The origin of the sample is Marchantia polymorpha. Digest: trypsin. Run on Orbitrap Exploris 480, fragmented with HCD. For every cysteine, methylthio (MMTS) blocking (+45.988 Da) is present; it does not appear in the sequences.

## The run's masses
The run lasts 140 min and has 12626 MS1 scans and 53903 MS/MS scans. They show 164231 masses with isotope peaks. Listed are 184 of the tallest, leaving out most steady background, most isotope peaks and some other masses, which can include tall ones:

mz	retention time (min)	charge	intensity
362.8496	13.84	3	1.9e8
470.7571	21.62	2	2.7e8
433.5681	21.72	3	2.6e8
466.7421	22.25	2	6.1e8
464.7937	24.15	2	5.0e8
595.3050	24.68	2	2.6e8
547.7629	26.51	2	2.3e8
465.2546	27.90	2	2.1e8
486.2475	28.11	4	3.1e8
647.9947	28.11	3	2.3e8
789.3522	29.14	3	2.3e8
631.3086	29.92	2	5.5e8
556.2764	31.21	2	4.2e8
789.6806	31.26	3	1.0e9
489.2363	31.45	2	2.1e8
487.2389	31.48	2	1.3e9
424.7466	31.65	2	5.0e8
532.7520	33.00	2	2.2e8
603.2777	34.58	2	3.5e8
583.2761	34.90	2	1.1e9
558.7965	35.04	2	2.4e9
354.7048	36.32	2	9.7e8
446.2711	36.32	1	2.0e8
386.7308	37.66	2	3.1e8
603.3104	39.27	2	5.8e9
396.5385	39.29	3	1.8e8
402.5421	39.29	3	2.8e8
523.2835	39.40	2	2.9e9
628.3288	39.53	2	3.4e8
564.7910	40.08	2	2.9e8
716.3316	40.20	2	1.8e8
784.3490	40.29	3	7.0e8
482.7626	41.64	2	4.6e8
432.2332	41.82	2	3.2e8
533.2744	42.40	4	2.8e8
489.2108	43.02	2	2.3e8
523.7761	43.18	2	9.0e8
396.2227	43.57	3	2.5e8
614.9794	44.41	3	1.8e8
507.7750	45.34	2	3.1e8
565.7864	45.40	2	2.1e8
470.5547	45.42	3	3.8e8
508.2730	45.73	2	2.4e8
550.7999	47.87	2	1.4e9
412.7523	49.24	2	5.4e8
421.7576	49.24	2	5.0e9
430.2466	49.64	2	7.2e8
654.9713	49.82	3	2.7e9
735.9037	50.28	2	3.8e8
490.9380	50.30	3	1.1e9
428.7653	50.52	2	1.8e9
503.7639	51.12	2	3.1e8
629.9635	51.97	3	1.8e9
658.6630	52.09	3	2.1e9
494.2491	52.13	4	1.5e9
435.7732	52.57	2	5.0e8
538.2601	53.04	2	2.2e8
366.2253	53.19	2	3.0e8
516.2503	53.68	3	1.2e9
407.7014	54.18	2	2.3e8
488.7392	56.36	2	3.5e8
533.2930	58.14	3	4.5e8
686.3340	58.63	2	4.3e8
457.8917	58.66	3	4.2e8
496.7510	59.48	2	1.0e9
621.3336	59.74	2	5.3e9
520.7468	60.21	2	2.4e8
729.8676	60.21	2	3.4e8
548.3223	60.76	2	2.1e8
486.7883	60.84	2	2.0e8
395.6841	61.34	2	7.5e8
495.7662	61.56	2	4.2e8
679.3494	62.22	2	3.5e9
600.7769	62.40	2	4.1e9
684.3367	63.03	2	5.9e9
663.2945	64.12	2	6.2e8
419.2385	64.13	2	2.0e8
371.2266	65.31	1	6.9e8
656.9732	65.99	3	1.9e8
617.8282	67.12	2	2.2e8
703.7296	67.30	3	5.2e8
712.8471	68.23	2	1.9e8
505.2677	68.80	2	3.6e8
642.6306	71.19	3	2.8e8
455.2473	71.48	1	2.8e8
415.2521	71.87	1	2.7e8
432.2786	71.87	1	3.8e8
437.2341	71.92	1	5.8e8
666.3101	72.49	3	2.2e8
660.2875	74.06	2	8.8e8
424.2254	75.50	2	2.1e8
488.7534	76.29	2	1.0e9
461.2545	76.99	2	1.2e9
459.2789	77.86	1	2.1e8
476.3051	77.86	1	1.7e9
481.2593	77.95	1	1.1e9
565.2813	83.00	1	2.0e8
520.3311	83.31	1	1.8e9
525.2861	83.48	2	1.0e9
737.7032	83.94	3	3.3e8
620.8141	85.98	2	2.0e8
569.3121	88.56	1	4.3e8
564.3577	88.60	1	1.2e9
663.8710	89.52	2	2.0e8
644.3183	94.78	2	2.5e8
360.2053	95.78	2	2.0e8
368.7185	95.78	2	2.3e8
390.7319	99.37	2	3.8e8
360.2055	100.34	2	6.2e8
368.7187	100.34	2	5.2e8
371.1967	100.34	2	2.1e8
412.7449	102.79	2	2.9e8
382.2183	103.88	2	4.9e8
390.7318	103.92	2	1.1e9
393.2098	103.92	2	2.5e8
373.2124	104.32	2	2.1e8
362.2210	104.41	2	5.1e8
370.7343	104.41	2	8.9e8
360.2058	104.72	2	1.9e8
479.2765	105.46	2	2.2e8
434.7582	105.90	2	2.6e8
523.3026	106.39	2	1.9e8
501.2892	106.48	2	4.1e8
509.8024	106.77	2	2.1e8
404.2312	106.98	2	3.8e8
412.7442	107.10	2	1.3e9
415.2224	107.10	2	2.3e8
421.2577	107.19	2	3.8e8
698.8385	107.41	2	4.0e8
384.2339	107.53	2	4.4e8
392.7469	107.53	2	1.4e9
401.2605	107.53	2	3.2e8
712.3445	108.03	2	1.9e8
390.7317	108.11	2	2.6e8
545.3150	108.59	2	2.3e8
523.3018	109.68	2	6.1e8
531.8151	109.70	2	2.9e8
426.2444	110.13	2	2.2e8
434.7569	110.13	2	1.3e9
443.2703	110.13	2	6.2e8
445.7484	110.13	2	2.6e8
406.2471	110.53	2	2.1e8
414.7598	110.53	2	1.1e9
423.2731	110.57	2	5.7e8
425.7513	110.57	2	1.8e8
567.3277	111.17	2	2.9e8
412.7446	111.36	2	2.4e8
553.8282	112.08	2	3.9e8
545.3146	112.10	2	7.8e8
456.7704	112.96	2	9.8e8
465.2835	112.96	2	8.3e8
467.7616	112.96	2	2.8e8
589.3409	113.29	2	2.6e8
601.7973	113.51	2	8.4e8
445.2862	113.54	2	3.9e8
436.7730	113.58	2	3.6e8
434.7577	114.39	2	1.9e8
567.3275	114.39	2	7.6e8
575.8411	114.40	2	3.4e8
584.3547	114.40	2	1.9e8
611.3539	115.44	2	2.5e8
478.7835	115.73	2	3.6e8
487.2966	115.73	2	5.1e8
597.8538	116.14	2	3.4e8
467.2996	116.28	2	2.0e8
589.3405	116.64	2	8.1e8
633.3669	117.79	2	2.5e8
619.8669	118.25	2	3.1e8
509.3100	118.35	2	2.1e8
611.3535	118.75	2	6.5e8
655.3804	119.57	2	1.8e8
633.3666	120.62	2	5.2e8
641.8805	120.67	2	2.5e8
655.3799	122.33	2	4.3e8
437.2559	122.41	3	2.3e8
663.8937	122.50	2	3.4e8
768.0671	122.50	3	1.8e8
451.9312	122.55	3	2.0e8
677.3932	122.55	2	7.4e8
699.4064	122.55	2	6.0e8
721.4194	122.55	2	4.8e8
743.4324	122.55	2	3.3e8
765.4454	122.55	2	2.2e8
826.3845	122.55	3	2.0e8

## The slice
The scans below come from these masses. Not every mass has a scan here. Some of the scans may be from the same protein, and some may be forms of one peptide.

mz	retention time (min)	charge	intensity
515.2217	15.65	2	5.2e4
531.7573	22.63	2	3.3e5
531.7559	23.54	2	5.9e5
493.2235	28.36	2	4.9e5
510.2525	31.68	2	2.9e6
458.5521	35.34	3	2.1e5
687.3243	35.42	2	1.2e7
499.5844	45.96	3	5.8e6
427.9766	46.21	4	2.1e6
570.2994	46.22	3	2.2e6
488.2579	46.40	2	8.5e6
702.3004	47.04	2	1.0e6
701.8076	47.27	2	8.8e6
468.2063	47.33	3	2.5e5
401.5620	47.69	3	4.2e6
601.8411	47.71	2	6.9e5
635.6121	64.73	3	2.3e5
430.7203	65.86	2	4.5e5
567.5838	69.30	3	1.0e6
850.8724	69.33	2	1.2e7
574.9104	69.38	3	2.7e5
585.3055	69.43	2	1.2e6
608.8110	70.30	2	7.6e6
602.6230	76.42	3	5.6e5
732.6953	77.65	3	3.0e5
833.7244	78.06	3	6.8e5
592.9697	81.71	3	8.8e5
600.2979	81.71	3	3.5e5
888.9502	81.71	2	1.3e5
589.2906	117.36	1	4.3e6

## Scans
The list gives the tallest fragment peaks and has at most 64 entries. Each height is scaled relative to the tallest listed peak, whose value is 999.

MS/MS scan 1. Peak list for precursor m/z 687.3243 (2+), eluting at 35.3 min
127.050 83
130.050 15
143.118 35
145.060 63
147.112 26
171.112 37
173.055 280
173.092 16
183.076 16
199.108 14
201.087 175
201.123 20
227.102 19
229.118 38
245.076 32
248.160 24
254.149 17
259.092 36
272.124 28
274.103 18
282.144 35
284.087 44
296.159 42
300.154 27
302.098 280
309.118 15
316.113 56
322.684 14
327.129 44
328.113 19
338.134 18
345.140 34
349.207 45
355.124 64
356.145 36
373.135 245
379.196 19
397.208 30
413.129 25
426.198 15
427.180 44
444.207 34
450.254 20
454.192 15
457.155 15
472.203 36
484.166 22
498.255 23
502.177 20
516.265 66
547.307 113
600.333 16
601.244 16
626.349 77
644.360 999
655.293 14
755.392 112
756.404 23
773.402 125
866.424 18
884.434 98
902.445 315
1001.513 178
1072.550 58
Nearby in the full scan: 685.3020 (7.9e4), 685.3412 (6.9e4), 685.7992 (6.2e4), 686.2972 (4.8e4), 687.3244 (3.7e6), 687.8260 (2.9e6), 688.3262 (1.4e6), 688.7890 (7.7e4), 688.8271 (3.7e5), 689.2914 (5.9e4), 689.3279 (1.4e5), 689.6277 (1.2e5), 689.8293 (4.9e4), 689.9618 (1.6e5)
Annotation: 147.112: y1 +K, 248.160: y2 +T, 349.207: y3 +T, 450.254: y4 +T, 547.307: y5 +P, 644.360: y6 +P, 322.684: y6++, 773.402: y7 +E, 902.445: y8 +E, 1001.513: y9 +V, 1072.550: y10 +A, 173.055: b2 +GD, 302.098: b3 +E, 373.135: b4 +A, 472.203: b5 +V, 601.244: b6 +E, 626.349: y6-H2O, 755.392: y7-H2O, 884.434: y8-H2O, 284.087: b3-H2O, 355.124: b4-H2O, 454.192: b5-H2O, 145.060: a2, 274.103: a3, 345.140: a4, 444.207: a5, 143.118: internal AV-CO, 171.112: internal AV, 173.092: internal EA-CO, 183.076: internal EA-H2O, 199.108: internal PT, 201.087: internal EA, 201.123: internal VE-CO, 227.102: internal EP, 229.118: internal VE, 245.076: internal DE, 259.092: internal EE, 282.144: internal EAV-H2O, 296.159: internal PPT, 300.154: internal EAV, 316.113: internal DEA, 338.134: internal EEP-H2O, 356.145: internal EEP, 397.208: internal PPTT, 498.255: internal PPTTT
Best match: GDEAVEEPPTTTK 99%

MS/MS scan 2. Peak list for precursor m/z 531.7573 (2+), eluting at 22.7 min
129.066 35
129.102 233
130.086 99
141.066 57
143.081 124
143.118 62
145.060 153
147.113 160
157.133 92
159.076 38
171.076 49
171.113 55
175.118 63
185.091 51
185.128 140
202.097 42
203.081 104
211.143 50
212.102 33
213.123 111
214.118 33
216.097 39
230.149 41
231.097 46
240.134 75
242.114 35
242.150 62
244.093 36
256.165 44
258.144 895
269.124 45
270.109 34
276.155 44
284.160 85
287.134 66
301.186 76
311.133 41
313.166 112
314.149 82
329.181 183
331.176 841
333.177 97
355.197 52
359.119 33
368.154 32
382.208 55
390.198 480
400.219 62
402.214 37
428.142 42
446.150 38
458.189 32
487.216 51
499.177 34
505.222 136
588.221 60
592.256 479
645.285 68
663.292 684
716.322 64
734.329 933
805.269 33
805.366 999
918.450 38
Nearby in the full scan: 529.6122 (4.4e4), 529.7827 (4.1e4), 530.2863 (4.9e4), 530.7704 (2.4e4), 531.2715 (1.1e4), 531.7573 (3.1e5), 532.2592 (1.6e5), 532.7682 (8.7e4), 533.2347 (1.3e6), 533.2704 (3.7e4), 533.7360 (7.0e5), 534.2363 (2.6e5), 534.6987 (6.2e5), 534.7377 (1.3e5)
Annotation: 147.113: y1 +K, 276.155: y2 +E, 333.177: y3 +G, 390.198: y4 +G, 505.222: y5 +N[Deamidated], 592.256: y6 +S, 663.292: y7 +A, 734.329: y8 +A, 805.366: y9 +A, 918.450: y10 +L, 145.060: b2 +SG, 258.144: b3 +L, 329.181: b4 +A, 400.219: b5 +A, 129.102: y1-H2O, 130.086: y1-NH3, 487.216: y5-H2O, 645.285: y7-H2O, 716.322: y8-H2O, 240.134: b3-H2O, 382.208: b5-H2O, 230.149: a3, 301.186: a4, 141.066: internal AS-H2O, 143.081: internal AA, 143.118: internal GL-CO, 157.133: internal LA-CO, 159.076: internal AS, 171.113: internal GL, 185.128: internal LA, 214.118: internal AAA, 242.150: internal GLA, 244.093: internal GGE, 256.165: internal LAA, 359.119: internal N[Deamidated]GGE
Best match: SGLAAASN[Deamidated]GGEK 99%

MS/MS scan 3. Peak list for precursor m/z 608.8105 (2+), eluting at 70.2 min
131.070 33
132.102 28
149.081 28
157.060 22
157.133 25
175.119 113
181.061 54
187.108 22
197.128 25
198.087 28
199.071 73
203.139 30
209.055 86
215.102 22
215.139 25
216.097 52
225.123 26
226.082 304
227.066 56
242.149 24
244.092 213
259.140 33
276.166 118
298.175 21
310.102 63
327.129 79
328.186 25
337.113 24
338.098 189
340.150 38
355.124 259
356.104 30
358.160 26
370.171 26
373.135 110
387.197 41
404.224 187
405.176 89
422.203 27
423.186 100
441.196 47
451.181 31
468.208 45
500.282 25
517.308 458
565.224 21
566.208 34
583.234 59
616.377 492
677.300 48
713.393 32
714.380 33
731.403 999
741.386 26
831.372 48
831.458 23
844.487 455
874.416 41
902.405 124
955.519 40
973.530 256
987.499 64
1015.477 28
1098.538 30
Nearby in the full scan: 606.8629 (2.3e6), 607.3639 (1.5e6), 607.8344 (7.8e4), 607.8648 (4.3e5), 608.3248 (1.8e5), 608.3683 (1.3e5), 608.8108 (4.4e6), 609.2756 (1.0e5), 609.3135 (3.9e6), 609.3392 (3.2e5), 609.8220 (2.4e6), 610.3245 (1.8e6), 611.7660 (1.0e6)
Annotation: 175.119: y1 +R, 276.166: y2 +T, 404.224: y3 +Q, 517.308: y4 +L, 616.377: y5 +V, 731.403: y6 +D, 844.487: y7 +L, 973.530: y8 +E, 244.092: b2 +EN, 373.135: b3 +E, 259.140: y2-NH3, 387.197: y3-NH3, 500.282: y4-NH3, 713.393: y6-H2O, 714.380: y6-NH3, 955.519: y8-H2O, 226.082: b2-H2O, 227.066: b2-NH3, 355.124: b3-H2O, 468.208: b4-H2O, 583.234: b5-H2O, 216.097: a2, 187.108: internal DV-CO, 215.102: internal DV, 242.149: internal LQ, 328.186: internal LDV, 340.150: internal ELD-H2O, 358.160: internal ELD
Best match: ENELDVLQTR 99%

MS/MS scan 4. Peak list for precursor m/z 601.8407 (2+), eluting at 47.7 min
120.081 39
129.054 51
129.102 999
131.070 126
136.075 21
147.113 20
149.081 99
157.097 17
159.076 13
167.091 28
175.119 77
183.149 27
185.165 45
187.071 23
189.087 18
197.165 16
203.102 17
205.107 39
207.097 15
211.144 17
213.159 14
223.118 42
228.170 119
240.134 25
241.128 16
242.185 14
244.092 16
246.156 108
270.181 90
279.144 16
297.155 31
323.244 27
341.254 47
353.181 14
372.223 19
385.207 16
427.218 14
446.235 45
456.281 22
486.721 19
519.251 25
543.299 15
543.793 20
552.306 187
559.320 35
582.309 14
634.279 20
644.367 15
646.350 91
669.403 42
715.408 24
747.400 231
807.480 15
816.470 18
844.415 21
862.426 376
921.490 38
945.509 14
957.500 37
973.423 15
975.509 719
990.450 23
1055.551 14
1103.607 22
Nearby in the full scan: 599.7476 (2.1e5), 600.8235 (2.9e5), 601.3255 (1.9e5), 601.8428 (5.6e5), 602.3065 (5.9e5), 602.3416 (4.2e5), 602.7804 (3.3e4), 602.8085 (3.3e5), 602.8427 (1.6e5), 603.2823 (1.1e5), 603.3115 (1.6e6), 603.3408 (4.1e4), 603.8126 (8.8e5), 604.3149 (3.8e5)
Annotation: 175.119: y1 +R, 246.156: y2 +A, 446.235: y4 +AE, 559.320: y5 +I, 646.350: y6 +S, 747.400: y7 +T, 862.426: y8 +D, 975.509: y9 +L, 1103.607: y10 +K, 552.306: y10++, 228.170: b2 +VK, 341.254: b3 +L, 456.281: b4 +D, 644.367: b6 +TS, 844.415: y8-H2O, 957.500: y9-H2O, 543.299: y10-H2O++, 543.793: y10-NH3++, 211.144: b2-NH3, 323.244: b3-H2O, 189.087: internal TS, 242.185: internal KL, 385.207: internal IAEA
Best match: VKLDTSIAEAR 99%

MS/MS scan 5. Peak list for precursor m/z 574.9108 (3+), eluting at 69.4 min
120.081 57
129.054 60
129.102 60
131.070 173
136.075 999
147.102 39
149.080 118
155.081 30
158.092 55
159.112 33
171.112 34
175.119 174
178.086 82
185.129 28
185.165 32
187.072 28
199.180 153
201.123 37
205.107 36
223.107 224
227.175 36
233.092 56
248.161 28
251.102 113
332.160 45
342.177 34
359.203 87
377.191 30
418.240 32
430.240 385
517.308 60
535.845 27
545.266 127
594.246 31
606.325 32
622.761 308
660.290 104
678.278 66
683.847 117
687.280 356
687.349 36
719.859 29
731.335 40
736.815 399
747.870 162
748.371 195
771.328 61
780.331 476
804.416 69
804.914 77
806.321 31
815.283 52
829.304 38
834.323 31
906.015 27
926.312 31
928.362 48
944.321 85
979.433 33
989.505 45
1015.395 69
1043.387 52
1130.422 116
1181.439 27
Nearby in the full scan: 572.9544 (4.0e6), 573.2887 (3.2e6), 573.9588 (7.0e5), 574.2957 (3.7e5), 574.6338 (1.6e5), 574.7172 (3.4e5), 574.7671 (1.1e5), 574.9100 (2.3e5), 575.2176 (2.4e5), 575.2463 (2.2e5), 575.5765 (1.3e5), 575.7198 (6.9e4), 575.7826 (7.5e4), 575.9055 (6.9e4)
Annotation: 175.119: y1 +R, 359.203: y3 +PS, 430.240: y4 +A, 545.266: y5 +D, 660.290: y6 +D, 731.335: y7 +A, 594.246: y11++, 622.761: y12++ +G, 687.280: y13++ +E, 736.815: y14++ +V, 780.331: y15++ +S, 251.102: b2 +YS, 834.323: b7, 158.092: y1-NH3, 342.177: y3-NH3, 678.278: y13-H2O++, 771.328: y15-H2O++, 233.092: b2-H2O, 332.160: b3-H2O, 223.107: a2, 187.072: internal EG, 120.081: immonium F, 136.075: immonium Y
Best match: YSVEGEFASADDAPSR plus a sodium ion in place of a proton (+21.982 Da), site not determined 90%

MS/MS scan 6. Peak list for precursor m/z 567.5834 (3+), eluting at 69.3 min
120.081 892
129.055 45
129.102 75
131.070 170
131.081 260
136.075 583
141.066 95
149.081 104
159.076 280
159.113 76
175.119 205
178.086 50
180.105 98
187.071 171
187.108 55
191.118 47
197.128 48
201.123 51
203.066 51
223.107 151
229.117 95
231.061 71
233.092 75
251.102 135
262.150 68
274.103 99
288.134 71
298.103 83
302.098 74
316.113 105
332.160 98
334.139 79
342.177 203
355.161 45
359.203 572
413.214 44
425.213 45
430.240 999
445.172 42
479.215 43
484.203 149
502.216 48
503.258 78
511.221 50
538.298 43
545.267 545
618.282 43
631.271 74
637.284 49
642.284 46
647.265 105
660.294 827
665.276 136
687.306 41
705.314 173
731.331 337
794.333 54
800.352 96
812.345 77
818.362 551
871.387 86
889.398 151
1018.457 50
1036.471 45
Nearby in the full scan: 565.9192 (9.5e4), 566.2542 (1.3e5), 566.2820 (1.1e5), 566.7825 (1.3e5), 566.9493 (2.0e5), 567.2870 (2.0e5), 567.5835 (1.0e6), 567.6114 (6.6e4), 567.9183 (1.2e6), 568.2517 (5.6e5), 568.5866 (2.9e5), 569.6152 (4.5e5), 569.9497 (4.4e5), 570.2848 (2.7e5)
Against scan 5, this peptide measures about 21.98 Da lighter. Recurring here: scan 5's b2, y1, y3, y4, y5, y6 and y7. Shifted by that mass: scan 5's b7 to 812.345.
Annotation: 175.119: y1 +R, 262.150: y2 +S, 359.203: y3 +P, 180.105: y3++, 430.240: y4 +A, 545.267: y5 +D, 660.294: y6 +D, 731.331: y7 +A, 818.362: y8 +S, 889.398: y9 +A, 1036.471: y10 +F, 251.102: b2 +YS, 479.215: b4 +VE, 665.276: b6 +GE, 812.345: b7 +F, 342.177: y3-NH3, 413.214: y4-NH3, 642.284: y6-H2O, 800.352: y8-H2O, 871.387: y9-H2O, 1018.457: y10-H2O, 233.092: b2-H2O, 332.160: b3-H2O, 647.265: b6-H2O, 794.333: b7-H2O, 223.107: a2, 637.284: a6, 131.081: internal AS-CO, 141.066: internal AS-H2O, 159.076: internal AS, 159.113: internal SV-CO, 187.071: internal EG, 187.108: internal SV, 201.123: internal VE-CO, 203.066: internal DD-CO, 229.117: internal VE, 231.061: internal DD, 274.103: internal SAD, 298.103: internal EGE-H2O, 302.098: internal ADD, 316.113: internal EGE, 334.139: internal GEF, 120.081: immonium F, 136.075: immonium Y
Best match: YSVEGEFASADDAPSR 99%

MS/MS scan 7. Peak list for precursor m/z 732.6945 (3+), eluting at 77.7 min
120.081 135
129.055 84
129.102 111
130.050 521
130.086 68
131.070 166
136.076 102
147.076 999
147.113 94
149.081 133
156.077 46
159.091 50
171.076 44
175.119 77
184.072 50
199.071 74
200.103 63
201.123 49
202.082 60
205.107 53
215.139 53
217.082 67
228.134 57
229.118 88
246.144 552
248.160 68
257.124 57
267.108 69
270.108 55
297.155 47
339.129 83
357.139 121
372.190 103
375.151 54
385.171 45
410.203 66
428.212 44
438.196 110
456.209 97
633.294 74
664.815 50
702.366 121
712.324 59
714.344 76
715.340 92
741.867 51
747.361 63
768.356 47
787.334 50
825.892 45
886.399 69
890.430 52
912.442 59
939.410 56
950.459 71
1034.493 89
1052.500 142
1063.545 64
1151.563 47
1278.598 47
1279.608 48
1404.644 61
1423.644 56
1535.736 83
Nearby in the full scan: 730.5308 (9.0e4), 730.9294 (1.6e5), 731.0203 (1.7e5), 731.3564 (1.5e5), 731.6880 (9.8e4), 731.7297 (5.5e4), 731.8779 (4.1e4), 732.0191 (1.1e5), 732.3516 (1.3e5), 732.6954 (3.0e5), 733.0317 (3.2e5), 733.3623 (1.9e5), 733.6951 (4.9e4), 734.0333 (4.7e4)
Annotation: 147.076: y1 +Q, 246.144: y2 +V, 217.082: b2 +ES, 375.151: b4 +AS, 939.410: b9, 1052.500: b10 +L, 1278.598: b12 +PE, 1535.736: b15 +SGL, 130.050: y1-NH3, 228.134: y2-H2O, 229.118: y2-NH3, 199.071: b2-H2O, 270.108: b3-H2O, 357.139: b4-H2O, 456.209: b5-H2O, 1034.493: b10-H2O, 1404.644: b14-H2O, 184.072: internal NS-H2O, 200.103: internal QA, 202.082: internal NS, 215.139: internal TI, 267.108: internal EH, 372.190: internal SGLN, 428.212: internal VQAE, 1279.608: b12 isotope
Best match: ESASVQAEHLPESGLNSTIVQ 90%

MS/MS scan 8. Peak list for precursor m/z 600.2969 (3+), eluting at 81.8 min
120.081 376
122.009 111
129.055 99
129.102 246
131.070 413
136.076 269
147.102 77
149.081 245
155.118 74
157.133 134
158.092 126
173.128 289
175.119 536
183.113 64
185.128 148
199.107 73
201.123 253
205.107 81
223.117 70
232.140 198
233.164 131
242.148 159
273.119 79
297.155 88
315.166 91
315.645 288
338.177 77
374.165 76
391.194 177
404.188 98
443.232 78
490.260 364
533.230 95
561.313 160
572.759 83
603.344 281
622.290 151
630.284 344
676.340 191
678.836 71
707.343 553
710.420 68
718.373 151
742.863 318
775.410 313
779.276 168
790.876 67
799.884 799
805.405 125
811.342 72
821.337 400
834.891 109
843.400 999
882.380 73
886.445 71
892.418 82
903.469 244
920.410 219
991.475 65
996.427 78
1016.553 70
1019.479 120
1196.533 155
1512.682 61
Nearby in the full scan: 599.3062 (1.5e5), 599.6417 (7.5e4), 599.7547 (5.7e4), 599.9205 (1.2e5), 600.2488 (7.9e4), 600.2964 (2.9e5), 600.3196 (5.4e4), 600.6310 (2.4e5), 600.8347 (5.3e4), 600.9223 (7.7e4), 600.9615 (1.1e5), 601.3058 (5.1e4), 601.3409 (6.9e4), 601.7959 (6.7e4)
Annotation: 175.119: y1 +R, 391.194: y3 +TD, 490.260: y4 +V, 603.344: y5 +I, 718.373: y6 +D, 805.405: y7 +S, 572.759: y10++ +SE[Cation:Na]T, 622.290: y11++ +V, 678.836: y12++ +L, 707.343: y13++ +G, 742.863: y14++ +A, 799.884: y15++ +N, 843.400: y16++ +S, 201.123: b2 +LS, 315.166: b3 +N, 1196.533: b12, 158.092: y1-NH3, 273.119: y2-NH3, 374.165: y3-NH3, 790.876: y15-H2O++, 834.891: y16-NH3++, 183.113: b2-H2O, 297.155: b3-H2O, 173.128: a2, 242.148: internal AGL
Best match: LSNAGLVSETSDIVTDR, carrying a sodium ion in place of a proton (+21.982 Da) at an undetermined site 90%

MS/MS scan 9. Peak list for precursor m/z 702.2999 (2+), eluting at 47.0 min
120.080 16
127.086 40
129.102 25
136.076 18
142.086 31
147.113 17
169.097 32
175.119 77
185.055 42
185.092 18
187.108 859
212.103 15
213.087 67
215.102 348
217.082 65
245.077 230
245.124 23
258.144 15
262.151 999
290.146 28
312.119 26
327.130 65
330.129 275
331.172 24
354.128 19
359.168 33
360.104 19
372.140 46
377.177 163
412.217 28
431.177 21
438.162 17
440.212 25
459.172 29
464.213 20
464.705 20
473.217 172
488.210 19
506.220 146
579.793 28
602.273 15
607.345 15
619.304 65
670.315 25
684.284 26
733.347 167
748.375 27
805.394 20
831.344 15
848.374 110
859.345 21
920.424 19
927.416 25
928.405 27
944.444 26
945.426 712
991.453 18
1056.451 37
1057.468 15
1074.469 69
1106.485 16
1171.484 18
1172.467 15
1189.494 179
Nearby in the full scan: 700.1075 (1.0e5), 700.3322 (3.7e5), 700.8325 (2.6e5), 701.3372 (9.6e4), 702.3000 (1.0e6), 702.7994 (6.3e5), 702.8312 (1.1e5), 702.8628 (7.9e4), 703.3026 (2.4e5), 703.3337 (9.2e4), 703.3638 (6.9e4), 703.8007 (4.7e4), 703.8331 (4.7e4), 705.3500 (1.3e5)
Annotation: 175.119: y1 +R, 262.151: y2 +S, 377.177: y3 +N[Deamidated], 506.220: y4 +E, 619.304: y5 +I, 733.347: y6 +N, 848.374: y7 +D, 945.426: y8 +P, 473.217: y8++, 1074.469: y9 +E, 1189.494: y10 +D, 215.102: b2 +DV, 330.129: b3 +D, 459.172: b4 +E, 245.124: y2-NH3, 359.168: y3-H2O, 488.210: y4-H2O, 602.273: y5-NH3, 831.344: y7-NH3, 927.416: y8-H2O, 928.405: y8-NH3, 464.213: y8-H2O++, 464.705: y8-NH3++, 1056.451: y9-H2O, 1171.484: y10-H2O, 1172.467: y10-NH3, 312.119: b3-H2O, 187.108: a2, 431.177: a4, 185.092: internal PD-CO, 213.087: internal PD, 217.082: internal DE-CO, 245.077: internal DE, 327.130: internal PDN, 440.212: internal PDNI, 684.284: internal PDNIEN[Deamidated]
Best match: DVDEPDNIEN[Deamidated]SR 99%

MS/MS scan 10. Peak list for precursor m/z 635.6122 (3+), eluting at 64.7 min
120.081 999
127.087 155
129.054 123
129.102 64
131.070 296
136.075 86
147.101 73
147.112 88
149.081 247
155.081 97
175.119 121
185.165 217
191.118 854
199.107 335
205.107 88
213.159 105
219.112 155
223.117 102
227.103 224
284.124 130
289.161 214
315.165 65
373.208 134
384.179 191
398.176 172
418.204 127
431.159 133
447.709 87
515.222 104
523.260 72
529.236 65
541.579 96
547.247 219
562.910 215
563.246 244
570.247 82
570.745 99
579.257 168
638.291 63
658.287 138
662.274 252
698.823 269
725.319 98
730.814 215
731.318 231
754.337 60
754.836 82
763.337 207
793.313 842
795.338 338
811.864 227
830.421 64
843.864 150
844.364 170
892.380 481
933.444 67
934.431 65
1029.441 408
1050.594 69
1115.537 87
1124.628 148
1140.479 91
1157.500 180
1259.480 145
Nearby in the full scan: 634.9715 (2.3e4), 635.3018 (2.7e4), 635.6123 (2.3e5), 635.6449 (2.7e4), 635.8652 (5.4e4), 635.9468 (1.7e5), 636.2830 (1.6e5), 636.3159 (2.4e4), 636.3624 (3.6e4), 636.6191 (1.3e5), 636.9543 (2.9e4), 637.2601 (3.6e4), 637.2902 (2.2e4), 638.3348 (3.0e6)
Annotation: 175.119: y1 +R, 289.161: y2 +N, 418.204: y3 +E, 547.247: y4 +E, 662.274: y5 +D, 793.313: y6 +M, 892.380: y7 +V, 1029.441: y8 +H, 515.222: y8++, 1157.500: y9 +Q, 579.257: y9++, 730.814: y12++ +GM[Oxidation]V, 795.338: y13++ +E, 843.864: y14++ +P, 562.910: y14+++, 219.112: b2 +AF, 529.236: y4-H2O, 1140.479: y9-NH3, 570.247: y9-H2O++, 570.745: y9-NH3++, 763.337: y13-CH4SO++, 811.864: y14-CH4SO++, 191.118: a2, 199.107: internal PE-CO, 227.103: internal PE, 284.124: internal PEG, 431.159: internal PEGM[Oxidation], 658.287: internal PEGM[Oxidation]VQ, 120.081: immonium F, 563.246: y14+++ isotope, 731.318: y12++ isotope, 844.364: y14++ isotope
Best match: AFPEGM[Oxidation]VQHVMDEENR 99%

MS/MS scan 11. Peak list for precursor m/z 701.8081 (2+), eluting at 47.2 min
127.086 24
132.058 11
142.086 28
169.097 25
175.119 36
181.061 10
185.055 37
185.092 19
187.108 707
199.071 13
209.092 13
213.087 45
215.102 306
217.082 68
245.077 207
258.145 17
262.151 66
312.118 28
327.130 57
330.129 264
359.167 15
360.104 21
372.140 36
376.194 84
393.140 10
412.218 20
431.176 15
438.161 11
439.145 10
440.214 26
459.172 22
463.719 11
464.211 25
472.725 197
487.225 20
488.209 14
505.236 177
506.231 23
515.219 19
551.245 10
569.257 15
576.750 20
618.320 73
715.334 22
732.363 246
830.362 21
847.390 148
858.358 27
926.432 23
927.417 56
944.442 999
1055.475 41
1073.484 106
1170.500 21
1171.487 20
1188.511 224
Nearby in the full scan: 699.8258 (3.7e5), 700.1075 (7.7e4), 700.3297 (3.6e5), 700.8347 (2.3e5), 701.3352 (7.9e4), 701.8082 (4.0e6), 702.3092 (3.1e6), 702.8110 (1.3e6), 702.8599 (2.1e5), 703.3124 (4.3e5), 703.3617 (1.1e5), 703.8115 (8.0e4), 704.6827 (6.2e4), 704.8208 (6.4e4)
Relative to scan 9, this peptide measures about 0.98 Da lighter. Recurring here: that scan's b2, b3, b4, y1 and y2. Shifted by that mass: scan 9's y3 to 376.194, y4 to 505.236, y5 to 618.320, y6 to 732.363, y7 to 847.390.
Annotation: 175.119: y1 +R, 262.151: y2 +S, 376.194: y3 +N, 505.236: y4 +E, 618.320: y5 +I, 732.363: y6 +N, 847.390: y7 +D, 944.442: y8 +P, 472.725: y8++, 1073.484: y9 +E, 1188.511: y10 +D, 215.102: b2 +DV, 330.129: b3 +D, 459.172: b4 +E, 359.167: y3-NH3, 487.225: y4-H2O, 488.209: y4-NH3, 715.334: y6-NH3, 830.362: y7-NH3, 926.432: y8-H2O, 927.417: y8-NH3, 463.719: y8-H2O++, 464.211: y8-NH3++, 1055.475: y9-H2O, 1170.500: y10-H2O, 1171.487: y10-NH3, 312.118: b3-H2O, 187.108: a2, 431.176: a4, 185.092: internal PD-CO, 213.087: internal PD, 217.082: internal DE-CO, 245.077: internal DE, 327.130: internal PDN, 440.214: internal PDNI, 569.257: internal PDNIE
Best match: DVDEPDNIENSR 99%

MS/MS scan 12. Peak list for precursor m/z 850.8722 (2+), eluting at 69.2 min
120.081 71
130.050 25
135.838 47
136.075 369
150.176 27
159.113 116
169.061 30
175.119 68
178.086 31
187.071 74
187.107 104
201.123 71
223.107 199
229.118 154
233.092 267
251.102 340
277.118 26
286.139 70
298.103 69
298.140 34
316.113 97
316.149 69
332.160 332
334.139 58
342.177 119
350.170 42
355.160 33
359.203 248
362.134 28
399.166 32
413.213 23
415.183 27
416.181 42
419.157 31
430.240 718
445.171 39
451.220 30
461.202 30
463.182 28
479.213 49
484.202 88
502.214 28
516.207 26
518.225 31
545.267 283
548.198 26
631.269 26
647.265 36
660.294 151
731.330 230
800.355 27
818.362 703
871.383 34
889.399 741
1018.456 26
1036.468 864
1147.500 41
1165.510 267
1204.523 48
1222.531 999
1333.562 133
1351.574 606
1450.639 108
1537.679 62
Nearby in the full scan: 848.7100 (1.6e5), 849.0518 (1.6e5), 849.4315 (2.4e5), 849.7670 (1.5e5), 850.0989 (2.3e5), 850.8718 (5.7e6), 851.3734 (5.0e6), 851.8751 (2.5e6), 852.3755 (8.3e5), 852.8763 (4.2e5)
Same neutral mass as scan 6, in a different charge state and at about the same time. Recurring here: scan 6's y3, y4, y5, y6, y7, y8, y9 and y10.
Annotation: 175.119: y1 +R, 359.203: y3 +PS, 430.240: y4 +A, 545.267: y5 +D, 660.294: y6 +D, 731.330: y7 +A, 818.362: y8 +S, 889.399: y9 +A, 1036.468: y10 +F, 1165.510: y11 +E, 1222.531: y12 +G, 1351.574: y13 +E, 1450.639: y14 +V, 1537.679: y15 +S, 251.102: b2 +YS, 350.170: b3 +V, 479.213: b4 +E, 342.177: y3-NH3, 413.213: y4-NH3, 800.355: y8-H2O, 871.383: y9-H2O, 1018.456: y10-H2O, 1147.500: y11-H2O, 1204.523: y12-H2O, 1333.562: y13-H2O, 233.092: b2-H2O, 332.160: b3-H2O, 461.202: b4-H2O, 518.225: b5-H2O, 647.265: b6-H2O, 223.107: a2, 451.220: a4, 159.113: internal SV-CO, 169.061: internal EG-H2O, 187.071: internal EG, 187.107: internal SV, 201.123: internal VE-CO, 229.118: internal VE, 277.118: internal EF, 286.139: internal VEG, 298.103: internal EGE-H2O, 298.140: internal SVE-H2O, 316.113: internal EGE, 316.149: internal SVE, 334.139: internal GEF, 415.183: internal VEGE, 463.182: internal EGEF, 120.081: immonium F, 136.075: immonium Y
Best match: YSVEGEFASADDAPSR 99%

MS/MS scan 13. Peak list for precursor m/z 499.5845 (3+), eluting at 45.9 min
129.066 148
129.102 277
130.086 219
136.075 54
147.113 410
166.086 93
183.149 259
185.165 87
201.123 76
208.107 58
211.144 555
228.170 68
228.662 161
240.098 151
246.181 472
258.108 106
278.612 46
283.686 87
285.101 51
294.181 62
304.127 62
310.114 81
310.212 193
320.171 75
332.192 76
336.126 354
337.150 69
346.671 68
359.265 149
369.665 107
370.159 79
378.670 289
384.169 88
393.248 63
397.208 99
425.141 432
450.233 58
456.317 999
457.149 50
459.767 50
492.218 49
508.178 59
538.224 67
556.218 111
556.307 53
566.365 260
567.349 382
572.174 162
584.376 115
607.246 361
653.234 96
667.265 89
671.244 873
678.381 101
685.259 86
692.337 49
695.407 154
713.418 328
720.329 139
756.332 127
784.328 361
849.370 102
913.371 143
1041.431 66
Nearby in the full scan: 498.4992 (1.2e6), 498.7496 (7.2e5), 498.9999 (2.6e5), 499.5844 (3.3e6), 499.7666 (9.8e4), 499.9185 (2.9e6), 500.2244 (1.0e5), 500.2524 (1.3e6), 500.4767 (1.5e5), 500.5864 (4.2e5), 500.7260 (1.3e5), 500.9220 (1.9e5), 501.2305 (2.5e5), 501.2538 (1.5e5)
Annotation: 147.113: y1 +K, 246.181: y2 +V, 359.265: y3 +L, 456.317: y4 +P, 228.662: y4++, 584.376: y5 +Q, 713.418: y6 +E, 384.169: b3 +VM[Oxidation]H, 556.218: b5 +GD, 278.612: b5++, 671.244: b6 +D, 336.126: b6++, 784.328: b7 +L, 913.371: b8 +E, 1041.431: b9 +Q, 129.102: y1-H2O, 130.086: y1-NH3, 228.170: y2-H2O, 567.349: y5-NH3, 695.407: y6-H2O, 320.171: b3-CH4SO, 492.218: b5-CH4SO, 607.246: b6-CH4SO, 653.234: b6-H2O, 720.329: b7-CH4SO, 849.370: b8-CH4SO, 756.332: a7, 183.149: internal PL-CO, 211.144: internal PL, 240.098: internal EQ-H2O, 258.108: internal EQ, 285.101: internal M[Oxidation]H, 310.114: internal HGD, 310.212: internal PLV, 425.141: internal HGDD, 457.149: internal M[Oxidation]HGD
Best match: VM[Oxidation]HGDDLEQPLVK 99%

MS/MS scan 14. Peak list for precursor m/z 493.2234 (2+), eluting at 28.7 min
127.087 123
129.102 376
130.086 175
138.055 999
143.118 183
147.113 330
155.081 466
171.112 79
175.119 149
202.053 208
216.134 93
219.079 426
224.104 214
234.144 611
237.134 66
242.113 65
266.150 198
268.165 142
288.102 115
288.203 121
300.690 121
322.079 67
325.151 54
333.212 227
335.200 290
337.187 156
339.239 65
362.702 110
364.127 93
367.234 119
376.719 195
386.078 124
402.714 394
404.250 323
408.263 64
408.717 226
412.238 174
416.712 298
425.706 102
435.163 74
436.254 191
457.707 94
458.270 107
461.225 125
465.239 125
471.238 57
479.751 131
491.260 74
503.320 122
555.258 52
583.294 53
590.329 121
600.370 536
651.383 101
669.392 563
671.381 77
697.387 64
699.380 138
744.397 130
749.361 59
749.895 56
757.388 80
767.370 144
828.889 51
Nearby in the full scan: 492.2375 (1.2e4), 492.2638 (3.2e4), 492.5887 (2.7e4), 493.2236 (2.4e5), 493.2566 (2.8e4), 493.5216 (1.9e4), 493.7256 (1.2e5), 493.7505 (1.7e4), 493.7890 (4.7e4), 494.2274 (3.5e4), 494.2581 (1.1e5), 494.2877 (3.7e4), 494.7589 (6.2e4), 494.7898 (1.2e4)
Annotation: 147.113: y1 +K, 234.144: y2 +S, 333.212: y3 +V, 404.250: y4 +A, 503.320: y5 +V, 600.370: y6 +P, 300.690: y6++, 767.370: y7 +S[Phospho], 457.707: y8++ +M[Oxidation], 219.079: b2 +AM[Oxidation], 386.078: b3 +S[Phospho], 129.102: y1-H2O, 130.086: y1-NH3, 216.134: y2-H2O, 669.392: y7-H3PO4, 749.361: y7-H2O, 335.200: y7-H3PO4++, 408.717: y8-H3PO4++, 425.706: y8-CH4SO++, 155.081: b2-CH4SO, 288.102: b3-H3PO4, 322.079: b3-CH4SO, 555.258: b6-H3PO4, 461.225: parent-CH4SO++, 268.165: internal PVA, 364.127: internal S[Phospho]PV, 367.234: internal PVAV, 435.163: internal S[Phospho]PVA
Best match: AM[Oxidation]S[Phospho]PVAVSK 99%

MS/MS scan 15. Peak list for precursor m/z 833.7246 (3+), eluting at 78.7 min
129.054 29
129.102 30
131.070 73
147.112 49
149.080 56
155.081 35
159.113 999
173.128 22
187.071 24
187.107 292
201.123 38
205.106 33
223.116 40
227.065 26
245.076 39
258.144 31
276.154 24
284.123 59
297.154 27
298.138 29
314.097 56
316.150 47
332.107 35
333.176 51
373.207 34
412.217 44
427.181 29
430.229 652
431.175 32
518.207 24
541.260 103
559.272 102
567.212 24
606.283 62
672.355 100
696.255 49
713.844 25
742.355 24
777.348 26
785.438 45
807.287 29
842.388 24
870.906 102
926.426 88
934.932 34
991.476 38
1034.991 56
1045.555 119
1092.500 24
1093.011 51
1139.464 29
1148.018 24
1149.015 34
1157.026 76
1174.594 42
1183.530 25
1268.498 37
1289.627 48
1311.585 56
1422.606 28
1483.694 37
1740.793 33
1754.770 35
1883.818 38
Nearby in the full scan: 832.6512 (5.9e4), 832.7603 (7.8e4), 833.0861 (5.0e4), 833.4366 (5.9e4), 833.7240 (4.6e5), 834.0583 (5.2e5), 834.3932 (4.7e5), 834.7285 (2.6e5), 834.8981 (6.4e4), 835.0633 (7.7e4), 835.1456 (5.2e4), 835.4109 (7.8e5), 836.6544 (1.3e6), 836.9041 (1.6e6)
Annotation: 147.112: y1 +K, 276.154: y2 +E, 333.176: y3 +G, 430.229: y4 +P, 559.272: y5 +E, 672.355: y6 +I, 785.438: y7 +I, 1045.555: y9 +PY, 1174.594: y10 +E, 1289.627: y11 +D, 713.844: y12++ +H, 1483.694: y13 +G, 742.355: y13++, 842.388: y15++ +AE, 1740.793: y16 +G, 870.906: y16++, 934.932: y17++ +Q, 991.476: y18++ +L, 1034.991: y19++ +S, 1092.500: y20++ +D, 1157.026: y21++ +E, 187.107: b2 +SV, 316.150: b3 +E, 431.175: b4 +D, 518.207: b5 +S, 129.102: y1-H2O, 258.144: y2-H2O, 412.217: y4-H2O, 541.260: y5-H2O, 926.426: y17-NH3++, 1148.018: y21-H2O++, 298.138: b3-H2O, 159.113: a2, 155.081: internal PG, 173.128: internal SL-CO, 187.071: internal EG, 201.123: internal SL, 227.065: internal ED-H2O, 245.076: internal ED, 284.123: internal EPG, 314.097: internal EDS-H2O, 332.107: internal EDS, 1093.011: y20++ isotope
Best match: SVEDSLQGAEGHDEPYIIEPGEK 99%

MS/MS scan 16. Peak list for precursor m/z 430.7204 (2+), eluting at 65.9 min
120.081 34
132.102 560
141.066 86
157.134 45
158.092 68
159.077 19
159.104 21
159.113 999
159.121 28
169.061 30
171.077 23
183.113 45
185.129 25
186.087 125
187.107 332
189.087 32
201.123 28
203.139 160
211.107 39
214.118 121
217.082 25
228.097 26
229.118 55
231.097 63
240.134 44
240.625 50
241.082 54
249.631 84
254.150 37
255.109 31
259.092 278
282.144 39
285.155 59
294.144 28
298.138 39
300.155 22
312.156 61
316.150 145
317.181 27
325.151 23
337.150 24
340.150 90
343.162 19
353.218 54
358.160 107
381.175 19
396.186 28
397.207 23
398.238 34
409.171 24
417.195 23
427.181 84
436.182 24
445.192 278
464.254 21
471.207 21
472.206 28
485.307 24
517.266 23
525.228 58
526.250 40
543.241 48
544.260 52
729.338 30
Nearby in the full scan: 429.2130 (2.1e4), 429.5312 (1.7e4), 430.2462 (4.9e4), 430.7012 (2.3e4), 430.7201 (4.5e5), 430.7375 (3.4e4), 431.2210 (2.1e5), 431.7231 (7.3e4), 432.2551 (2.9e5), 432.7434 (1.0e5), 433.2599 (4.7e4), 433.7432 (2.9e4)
Annotation: 132.102: y1 +L, 203.139: y2 +A, 317.181: y3 +N, 187.107: b2 +SV, 316.150: b3 +E, 445.192: b4 +E, 544.260: b5 +V, 729.338: b7 +NA, 185.129: y2-H2O, 300.155: y3-NH3, 398.238: y4-H2O, 298.138: b3-H2O, 427.181: b4-H2O, 526.250: b5-H2O, 159.113: a2, 417.195: a4, 158.092: internal NA-CO, 186.087: internal NA, 201.123: internal VE-CO, 211.107: internal VE-H2O, 214.118: internal VN, 229.118: internal VE, 231.097: internal EE-CO, 241.082: internal EE-H2O, 259.092: internal EE, 285.155: internal VNA, 325.151: internal EVN-H2O, 340.150: internal VEE-H2O, 343.162: internal EVN, 358.160: internal VEE, 472.206: internal EEVN
Best match: SVEEVNAL 99%

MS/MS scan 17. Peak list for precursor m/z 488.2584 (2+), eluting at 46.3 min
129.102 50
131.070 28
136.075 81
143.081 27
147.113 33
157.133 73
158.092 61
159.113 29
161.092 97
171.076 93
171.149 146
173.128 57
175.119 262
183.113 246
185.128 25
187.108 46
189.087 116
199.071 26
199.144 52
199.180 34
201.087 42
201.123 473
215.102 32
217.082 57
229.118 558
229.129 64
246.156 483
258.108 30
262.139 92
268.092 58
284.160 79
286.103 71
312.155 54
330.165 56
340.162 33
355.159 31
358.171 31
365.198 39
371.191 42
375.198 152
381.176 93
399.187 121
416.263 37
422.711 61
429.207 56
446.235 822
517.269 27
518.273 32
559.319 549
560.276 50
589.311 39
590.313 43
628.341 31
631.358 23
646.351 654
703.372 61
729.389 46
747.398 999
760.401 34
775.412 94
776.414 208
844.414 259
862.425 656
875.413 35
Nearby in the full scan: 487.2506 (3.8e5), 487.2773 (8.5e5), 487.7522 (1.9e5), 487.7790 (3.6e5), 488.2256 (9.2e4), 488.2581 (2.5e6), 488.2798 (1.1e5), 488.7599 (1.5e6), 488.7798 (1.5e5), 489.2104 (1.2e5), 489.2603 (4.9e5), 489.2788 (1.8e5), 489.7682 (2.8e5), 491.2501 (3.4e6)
Against scan 4, the neutral mass is about 227.16 Da lighter. Shared peaks include scan 4's y1, y2, y4, y5, y6, y7 and y8. Moved by the same mass: scan 4's b4 to 229.118 (b2 here).
Annotation: 175.119: y1 +R, 246.156: y2 +A, 375.198: y3 +E, 446.235: y4 +A, 559.319: y5 +I, 646.351: y6 +S, 747.398: y7 +T, 862.425: y8 +D, 229.118: b2 +LD, 330.165: b3 +T, 158.092: y1-NH3, 229.129: y2-NH3, 358.171: y3-NH3, 429.207: y4-NH3, 628.341: y6-H2O, 729.389: y7-H2O, 365.198: y7-H2O++, 844.414: y8-H2O, 422.711: y8-H2O++, 312.155: b3-H2O, 399.187: b4-H2O, 201.123: a2, 157.133: internal IA-CO, 161.092: internal TS-CO, 171.076: internal TS-H2O, 185.128: internal IA, 189.087: internal TS, 199.071: internal DT-H2O, 201.087: internal AE, 217.082: internal DT
Best match: LDTSIAEAR 99%

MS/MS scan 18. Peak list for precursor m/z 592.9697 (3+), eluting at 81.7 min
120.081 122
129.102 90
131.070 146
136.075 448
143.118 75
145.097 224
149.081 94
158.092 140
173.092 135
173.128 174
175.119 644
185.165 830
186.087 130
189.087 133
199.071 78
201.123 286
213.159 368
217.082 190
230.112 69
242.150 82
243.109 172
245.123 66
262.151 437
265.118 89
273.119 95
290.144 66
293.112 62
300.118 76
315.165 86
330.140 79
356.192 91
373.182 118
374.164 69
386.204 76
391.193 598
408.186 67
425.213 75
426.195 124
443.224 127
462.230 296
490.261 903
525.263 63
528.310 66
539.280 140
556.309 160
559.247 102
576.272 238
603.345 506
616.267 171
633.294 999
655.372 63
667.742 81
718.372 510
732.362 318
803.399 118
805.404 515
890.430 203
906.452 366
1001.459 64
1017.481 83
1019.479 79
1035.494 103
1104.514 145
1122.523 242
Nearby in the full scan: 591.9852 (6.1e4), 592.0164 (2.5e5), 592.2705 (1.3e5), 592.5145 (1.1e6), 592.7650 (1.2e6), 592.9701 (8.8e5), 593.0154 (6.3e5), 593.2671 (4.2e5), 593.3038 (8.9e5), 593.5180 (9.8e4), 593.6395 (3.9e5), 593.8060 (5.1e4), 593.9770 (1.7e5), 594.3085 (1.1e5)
Compared with scan 8, the neutral mass is about 21.98 Da lighter. Recurring here: scan 8's b2, b3, y1, y3, y4, y5, y6 and y7.
Annotation: 175.119: y1 +R, 290.144: y2 +D, 391.193: y3 +T, 490.261: y4 +V, 603.345: y5 +I, 718.372: y6 +D, 805.404: y7 +S, 906.452: y8 +T, 1035.494: y9 +E, 1122.523: y10 +S, 201.123: b2 +LS, 315.165: b3 +N, 386.204: b4 +A, 443.224: b5 +G, 556.309: b6 +L, 655.372: b7 +V, 158.092: y1-NH3, 273.119: y2-NH3, 373.182: y3-H2O, 374.164: y3-NH3, 1017.481: y9-H2O, 1104.514: y10-H2O, 425.213: b5-H2O, 426.195: b5-NH3, 539.280: b6-NH3, 173.128: a2, 528.310: a6, 185.165: internal LV-CO, 186.087: internal NA, 189.087: internal TS, 199.071: internal SE-H2O, 213.159: internal LV, 217.082: internal SE, 242.150: internal AGL, 243.109: internal NAG, 330.140: internal SNAG, 356.192: internal NAGL
Best match: LSNAGLVSETSDIVTDR 99%

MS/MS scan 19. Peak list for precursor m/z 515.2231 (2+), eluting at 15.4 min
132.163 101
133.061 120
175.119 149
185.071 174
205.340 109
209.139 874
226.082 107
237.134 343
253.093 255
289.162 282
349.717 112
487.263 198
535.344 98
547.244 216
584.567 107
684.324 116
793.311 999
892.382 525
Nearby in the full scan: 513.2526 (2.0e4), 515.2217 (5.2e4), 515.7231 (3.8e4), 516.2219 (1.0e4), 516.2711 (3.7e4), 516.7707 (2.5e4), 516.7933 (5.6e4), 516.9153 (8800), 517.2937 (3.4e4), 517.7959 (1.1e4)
Compared with scan 10, this peptide measures about 875.38 Da lighter. The peaks in common include that scan's y1, y2, y4, y6 and y7.
Annotation: 175.119: y1 +R, 289.162: y2 +N, 547.244: y4 +EE, 793.311: y6 +MD, 892.382: y7 +V, 237.134: b2 +HV, 209.139: a2
Best match: HVMDEENR 99%

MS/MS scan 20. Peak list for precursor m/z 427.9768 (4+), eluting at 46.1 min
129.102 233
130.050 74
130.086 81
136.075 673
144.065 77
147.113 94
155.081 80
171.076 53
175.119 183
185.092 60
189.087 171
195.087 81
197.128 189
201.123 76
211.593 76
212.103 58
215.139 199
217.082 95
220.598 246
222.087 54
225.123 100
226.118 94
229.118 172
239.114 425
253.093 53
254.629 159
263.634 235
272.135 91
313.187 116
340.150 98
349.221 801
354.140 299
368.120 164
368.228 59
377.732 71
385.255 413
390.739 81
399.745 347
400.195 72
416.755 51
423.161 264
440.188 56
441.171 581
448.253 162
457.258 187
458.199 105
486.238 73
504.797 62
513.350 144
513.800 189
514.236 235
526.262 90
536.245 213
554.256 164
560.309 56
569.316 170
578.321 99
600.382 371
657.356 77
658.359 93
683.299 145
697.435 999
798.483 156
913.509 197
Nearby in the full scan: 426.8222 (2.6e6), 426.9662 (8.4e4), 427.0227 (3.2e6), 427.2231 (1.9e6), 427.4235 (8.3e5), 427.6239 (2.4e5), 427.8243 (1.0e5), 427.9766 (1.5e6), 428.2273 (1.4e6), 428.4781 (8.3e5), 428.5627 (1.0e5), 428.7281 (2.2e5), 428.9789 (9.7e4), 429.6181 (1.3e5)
Annotation: 175.119: y1 +R, 385.255: y3 +PL, 513.350: y4 +K, 600.382: y5 +S, 697.435: y6 +P, 349.221: y6++, 798.483: y7 +T, 399.745: y7++, 913.509: y8 +D, 457.258: y8++, 513.800: y9++ +L, 578.321: y10++ +E, 239.114: b2 +TH, 354.140: b3 +D, 441.171: b4 +S, 554.256: b5 +I, 683.299: b6 +E, 368.228: y3-NH3, 390.739: y7-H2O++, 448.253: y8-H2O++, 504.797: y9-H2O++, 569.316: y10-H2O++, 423.161: b4-H2O, 536.245: b5-H2O, 526.262: a5, 185.092: internal PS, 189.087: internal DT-CO, 201.123: internal SI, 217.082: internal DT, 229.118: internal LD, 253.093: internal HD, 313.187: internal PSK
Best match: THDSIELDTPSKPLR 99%

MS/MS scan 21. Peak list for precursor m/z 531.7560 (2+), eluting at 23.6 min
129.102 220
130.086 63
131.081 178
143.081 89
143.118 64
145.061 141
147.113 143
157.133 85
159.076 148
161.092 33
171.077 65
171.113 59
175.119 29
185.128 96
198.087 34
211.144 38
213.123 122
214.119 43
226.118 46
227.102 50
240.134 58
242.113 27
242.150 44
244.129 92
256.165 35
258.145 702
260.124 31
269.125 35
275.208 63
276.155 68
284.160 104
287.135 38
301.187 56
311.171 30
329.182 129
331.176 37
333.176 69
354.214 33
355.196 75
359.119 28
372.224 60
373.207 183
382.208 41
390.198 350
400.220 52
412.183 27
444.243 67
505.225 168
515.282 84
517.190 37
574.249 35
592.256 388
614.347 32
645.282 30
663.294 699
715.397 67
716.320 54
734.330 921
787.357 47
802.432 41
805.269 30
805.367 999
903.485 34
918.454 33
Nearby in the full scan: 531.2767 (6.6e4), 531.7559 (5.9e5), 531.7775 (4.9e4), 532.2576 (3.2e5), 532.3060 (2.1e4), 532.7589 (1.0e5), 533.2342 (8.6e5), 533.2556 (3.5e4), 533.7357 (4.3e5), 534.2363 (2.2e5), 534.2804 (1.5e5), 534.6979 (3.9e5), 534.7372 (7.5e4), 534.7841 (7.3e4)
The same precursor as scan 2. Shared peaks include scan 2's y3, y4, y5, y6, y7, y8, y9 and y10.
Annotation: 147.113: y1 +K, 276.155: y2 +E, 333.176: y3 +G, 390.198: y4 +G, 505.225: y5 +N[Deamidated], 592.256: y6 +S, 663.294: y7 +A, 734.330: y8 +A, 805.367: y9 +A, 918.454: y10 +L, 145.061: b2 +SG, 258.145: b3 +L, 329.182: b4 +A, 400.220: b5 +A, 787.357: b10, 129.102: y1-H2O, 130.086: y1-NH3, 574.249: y6-H2O, 645.282: y7-H2O, 716.320: y8-H2O, 240.134: b3-H2O, 311.171: b4-H2O, 382.208: b5-H2O, 301.187: a4, 372.224: a5, 131.081: internal AS-CO, 143.081: internal AA, 143.118: internal GL-CO, 157.133: internal LA-CO, 159.076: internal AS, 171.113: internal GL, 185.128: internal LA, 214.119: internal AAA, 242.150: internal GLA, 256.165: internal LAA, 359.119: internal N[Deamidated]GGE
Best match: SGLAAASN[Deamidated]GGEK 99%

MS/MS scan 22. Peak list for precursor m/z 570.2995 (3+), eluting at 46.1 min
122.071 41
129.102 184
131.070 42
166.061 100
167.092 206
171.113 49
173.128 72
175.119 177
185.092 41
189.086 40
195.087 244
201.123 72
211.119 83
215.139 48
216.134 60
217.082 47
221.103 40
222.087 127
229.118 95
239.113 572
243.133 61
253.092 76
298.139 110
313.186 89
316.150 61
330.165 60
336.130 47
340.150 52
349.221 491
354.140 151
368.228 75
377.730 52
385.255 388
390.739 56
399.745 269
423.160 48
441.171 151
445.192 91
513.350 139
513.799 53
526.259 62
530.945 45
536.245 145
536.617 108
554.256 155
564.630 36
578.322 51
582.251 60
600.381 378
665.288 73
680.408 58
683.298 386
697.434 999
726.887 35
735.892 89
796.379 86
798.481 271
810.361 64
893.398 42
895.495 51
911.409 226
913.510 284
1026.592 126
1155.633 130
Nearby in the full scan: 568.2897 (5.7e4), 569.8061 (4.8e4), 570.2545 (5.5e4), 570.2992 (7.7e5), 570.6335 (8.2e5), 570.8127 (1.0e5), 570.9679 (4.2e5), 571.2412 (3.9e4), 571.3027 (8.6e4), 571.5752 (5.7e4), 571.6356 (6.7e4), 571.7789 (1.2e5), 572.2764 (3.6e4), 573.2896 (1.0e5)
The same neutral mass as scan 20, at another charge and at about the same time. The peaks in common include that scan's y5, y6, y6++, y7, y7++, y8, y9++ and y10++.
Annotation: 175.119: y1 +R, 385.255: y3 +PL, 513.350: y4 +K, 600.381: y5 +S, 697.434: y6 +P, 349.221: y6++, 798.481: y7 +T, 399.745: y7++, 913.510: y8 +D, 1026.592: y9 +L, 513.799: y9++, 1155.633: y10 +E, 578.322: y10++, 735.892: y13++ +DSI, 536.617: y14+++ +H, 239.113: b2 +TH, 354.140: b3 +D, 441.171: b4 +S, 554.256: b5 +I, 683.298: b6 +E, 796.379: b7 +L, 911.409: b8 +D, 368.228: y3-NH3, 680.408: y6-NH3, 390.739: y7-H2O++, 895.495: y8-H2O, 726.887: y13-H2O++, 221.103: b2-H2O, 336.130: b3-H2O, 423.160: b4-H2O, 536.245: b5-H2O, 665.288: b6-H2O, 893.398: b8-H2O, 211.119: a2, 526.259: a5, 173.128: internal SI-CO, 185.092: internal PS, 189.086: internal DT-CO, 201.123: internal SI, 215.139: internal IE-CO, 216.134: internal SK, 217.082: internal DT, 229.118: internal LD, 243.133: internal IE, 253.092: internal HD, 298.139: internal DSI-H2O, 313.186: internal PSK, 316.150: internal DSI, 330.165: internal SIE, 445.192: internal DSIE
Best match: THDSIELDTPSKPLR 99%

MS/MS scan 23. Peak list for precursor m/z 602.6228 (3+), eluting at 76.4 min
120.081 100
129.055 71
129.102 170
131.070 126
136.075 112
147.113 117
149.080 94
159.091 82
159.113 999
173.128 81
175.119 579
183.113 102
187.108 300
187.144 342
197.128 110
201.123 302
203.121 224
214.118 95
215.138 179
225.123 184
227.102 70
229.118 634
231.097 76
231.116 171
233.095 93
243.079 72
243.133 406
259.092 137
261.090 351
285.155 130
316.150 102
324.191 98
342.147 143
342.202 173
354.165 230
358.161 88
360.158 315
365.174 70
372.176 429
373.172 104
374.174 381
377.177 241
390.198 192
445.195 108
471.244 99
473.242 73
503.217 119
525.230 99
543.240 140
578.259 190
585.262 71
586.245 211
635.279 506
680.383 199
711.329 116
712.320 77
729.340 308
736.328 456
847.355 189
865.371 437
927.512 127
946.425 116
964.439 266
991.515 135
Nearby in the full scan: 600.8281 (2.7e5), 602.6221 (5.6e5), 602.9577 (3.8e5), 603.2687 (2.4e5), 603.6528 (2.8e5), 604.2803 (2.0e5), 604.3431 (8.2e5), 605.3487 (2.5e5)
Against scan 16, the neutral mass is about 945.42 Da heavier. Shared peaks include scan 16's b2, b3, b4 and b7.
Annotation: 147.113: y1 +K, 390.198: y3 +NE, 578.259: y5 +GM, 635.279: y6 +G, 736.328: y7 +T, 865.371: y8 +E, 964.439: y9 +V, 187.108: b2 +SV, 316.150: b3 +E, 445.195: b4 +E, 729.340: b7 +VNA, 129.102: y1-H2O, 373.172: y3-NH3, 360.158: y7-NH3++, 847.355: y8-H2O, 946.425: y9-H2O, 711.329: b7-H2O, 712.320: b7-NH3, 159.113: a2, 285.155: internal VNA, 324.191: internal LVE-H2O, 342.202: internal LVE, 358.161: internal VEE
Best match: SVEEVNALVETGGMNEK 99%

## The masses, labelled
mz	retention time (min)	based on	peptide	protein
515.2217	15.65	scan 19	HVMDEENR	Uncharacterized protein (A0AAF6BA33)
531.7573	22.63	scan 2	SGLAAASN[Deamidated]GGEK	Uncharacterized protein (A0AAF6BA33)
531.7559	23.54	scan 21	SGLAAASN[Deamidated]GGEK	Uncharacterized protein (A0AAF6BA33)
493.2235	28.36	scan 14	AM[Oxidation]S[Phospho]PVAVSK	Uncharacterized protein (A0AAF6BA33)
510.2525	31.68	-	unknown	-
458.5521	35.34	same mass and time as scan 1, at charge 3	GDEAVEEPPTTTK	Uncharacterized protein (A0AAF6BA33)
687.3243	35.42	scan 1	GDEAVEEPPTTTK	Uncharacterized protein (A0AAF6BA33)
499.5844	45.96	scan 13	VM[Oxidation]HGDDLEQPLVK	Uncharacterized protein (A0AAF6BA33)
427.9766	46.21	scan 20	THDSIELDTPSKPLR	Uncharacterized protein (A0AAF6BA33)
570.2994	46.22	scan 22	THDSIELDTPSKPLR	Uncharacterized protein (A0AAF6BA33)
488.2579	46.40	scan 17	LDTSIAEAR	Uncharacterized protein (A0AAF6BA33)
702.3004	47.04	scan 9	DVDEPDNIEN[Deamidated]SR	Uncharacterized protein (A0AAF6BA33)
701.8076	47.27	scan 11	DVDEPDNIENSR	Uncharacterized protein (A0AAF6BA33)
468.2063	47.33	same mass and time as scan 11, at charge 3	DVDEPDNIENSR	Uncharacterized protein (A0AAF6BA33)
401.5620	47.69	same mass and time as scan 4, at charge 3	VKLDTSIAEAR	Uncharacterized protein (A0AAF6BA33)
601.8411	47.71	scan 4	VKLDTSIAEAR	Uncharacterized protein (A0AAF6BA33)
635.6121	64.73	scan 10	AFPEGM[Oxidation]VQHVMDEENR	Uncharacterized protein (A0AAF6BA33)
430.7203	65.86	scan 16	SVEEVNAL	Uncharacterized protein (A0AAF6BA33)
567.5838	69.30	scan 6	YSVEGEFASADDAPSR	Uncharacterized protein (A0AAF6BA33)
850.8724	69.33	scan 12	YSVEGEFASADDAPSR	Uncharacterized protein (A0AAF6BA33)
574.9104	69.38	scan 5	YSVEGEFASADDAPSR plus a sodium ion in place of a proton (+21.982 Da), site not determined	Uncharacterized protein (A0AAF6BA33)
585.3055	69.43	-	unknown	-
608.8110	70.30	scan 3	ENELDVLQTR	Uncharacterized protein (A0AAF6BA33)
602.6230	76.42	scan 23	SVEEVNALVETGGMNEK	Uncharacterized protein (A0AAF6BA33)
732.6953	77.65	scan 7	ESASVQAEHLPESGLNSTIVQ	Uncharacterized protein (A0AAF6BA33)
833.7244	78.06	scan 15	SVEDSLQGAEGHDEPYIIEPGEK	Uncharacterized protein (A0AAF6BA33)
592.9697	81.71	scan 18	LSNAGLVSETSDIVTDR	Uncharacterized protein (A0AAF6BA33)
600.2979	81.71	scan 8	LSNAGLVSETSDIVTDR plus a sodium ion in place of a proton (+21.982 Da), site not determined	Uncharacterized protein (A0AAF6BA33)
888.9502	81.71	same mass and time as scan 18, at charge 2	LSNAGLVSETSDIVTDR	Uncharacterized protein (A0AAF6BA33)
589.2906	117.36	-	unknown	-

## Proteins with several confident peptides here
- Scans 1, 2, 3, 4, 5, 6, 7, 8, 9, 10, 11, 12, 13, 14, 15, 16, 17, 18, 19, 20, 21, 22 and 23: 17 peptides of Uncharacterized protein (Mp_4g15120, A0AAF6BA33). These scans cover residues 772-794, 801-833, 847-876, 895-909, 925-947, 955-977, 1067-1082, 1088-1104 and 1113-1137 of its 1483 residues.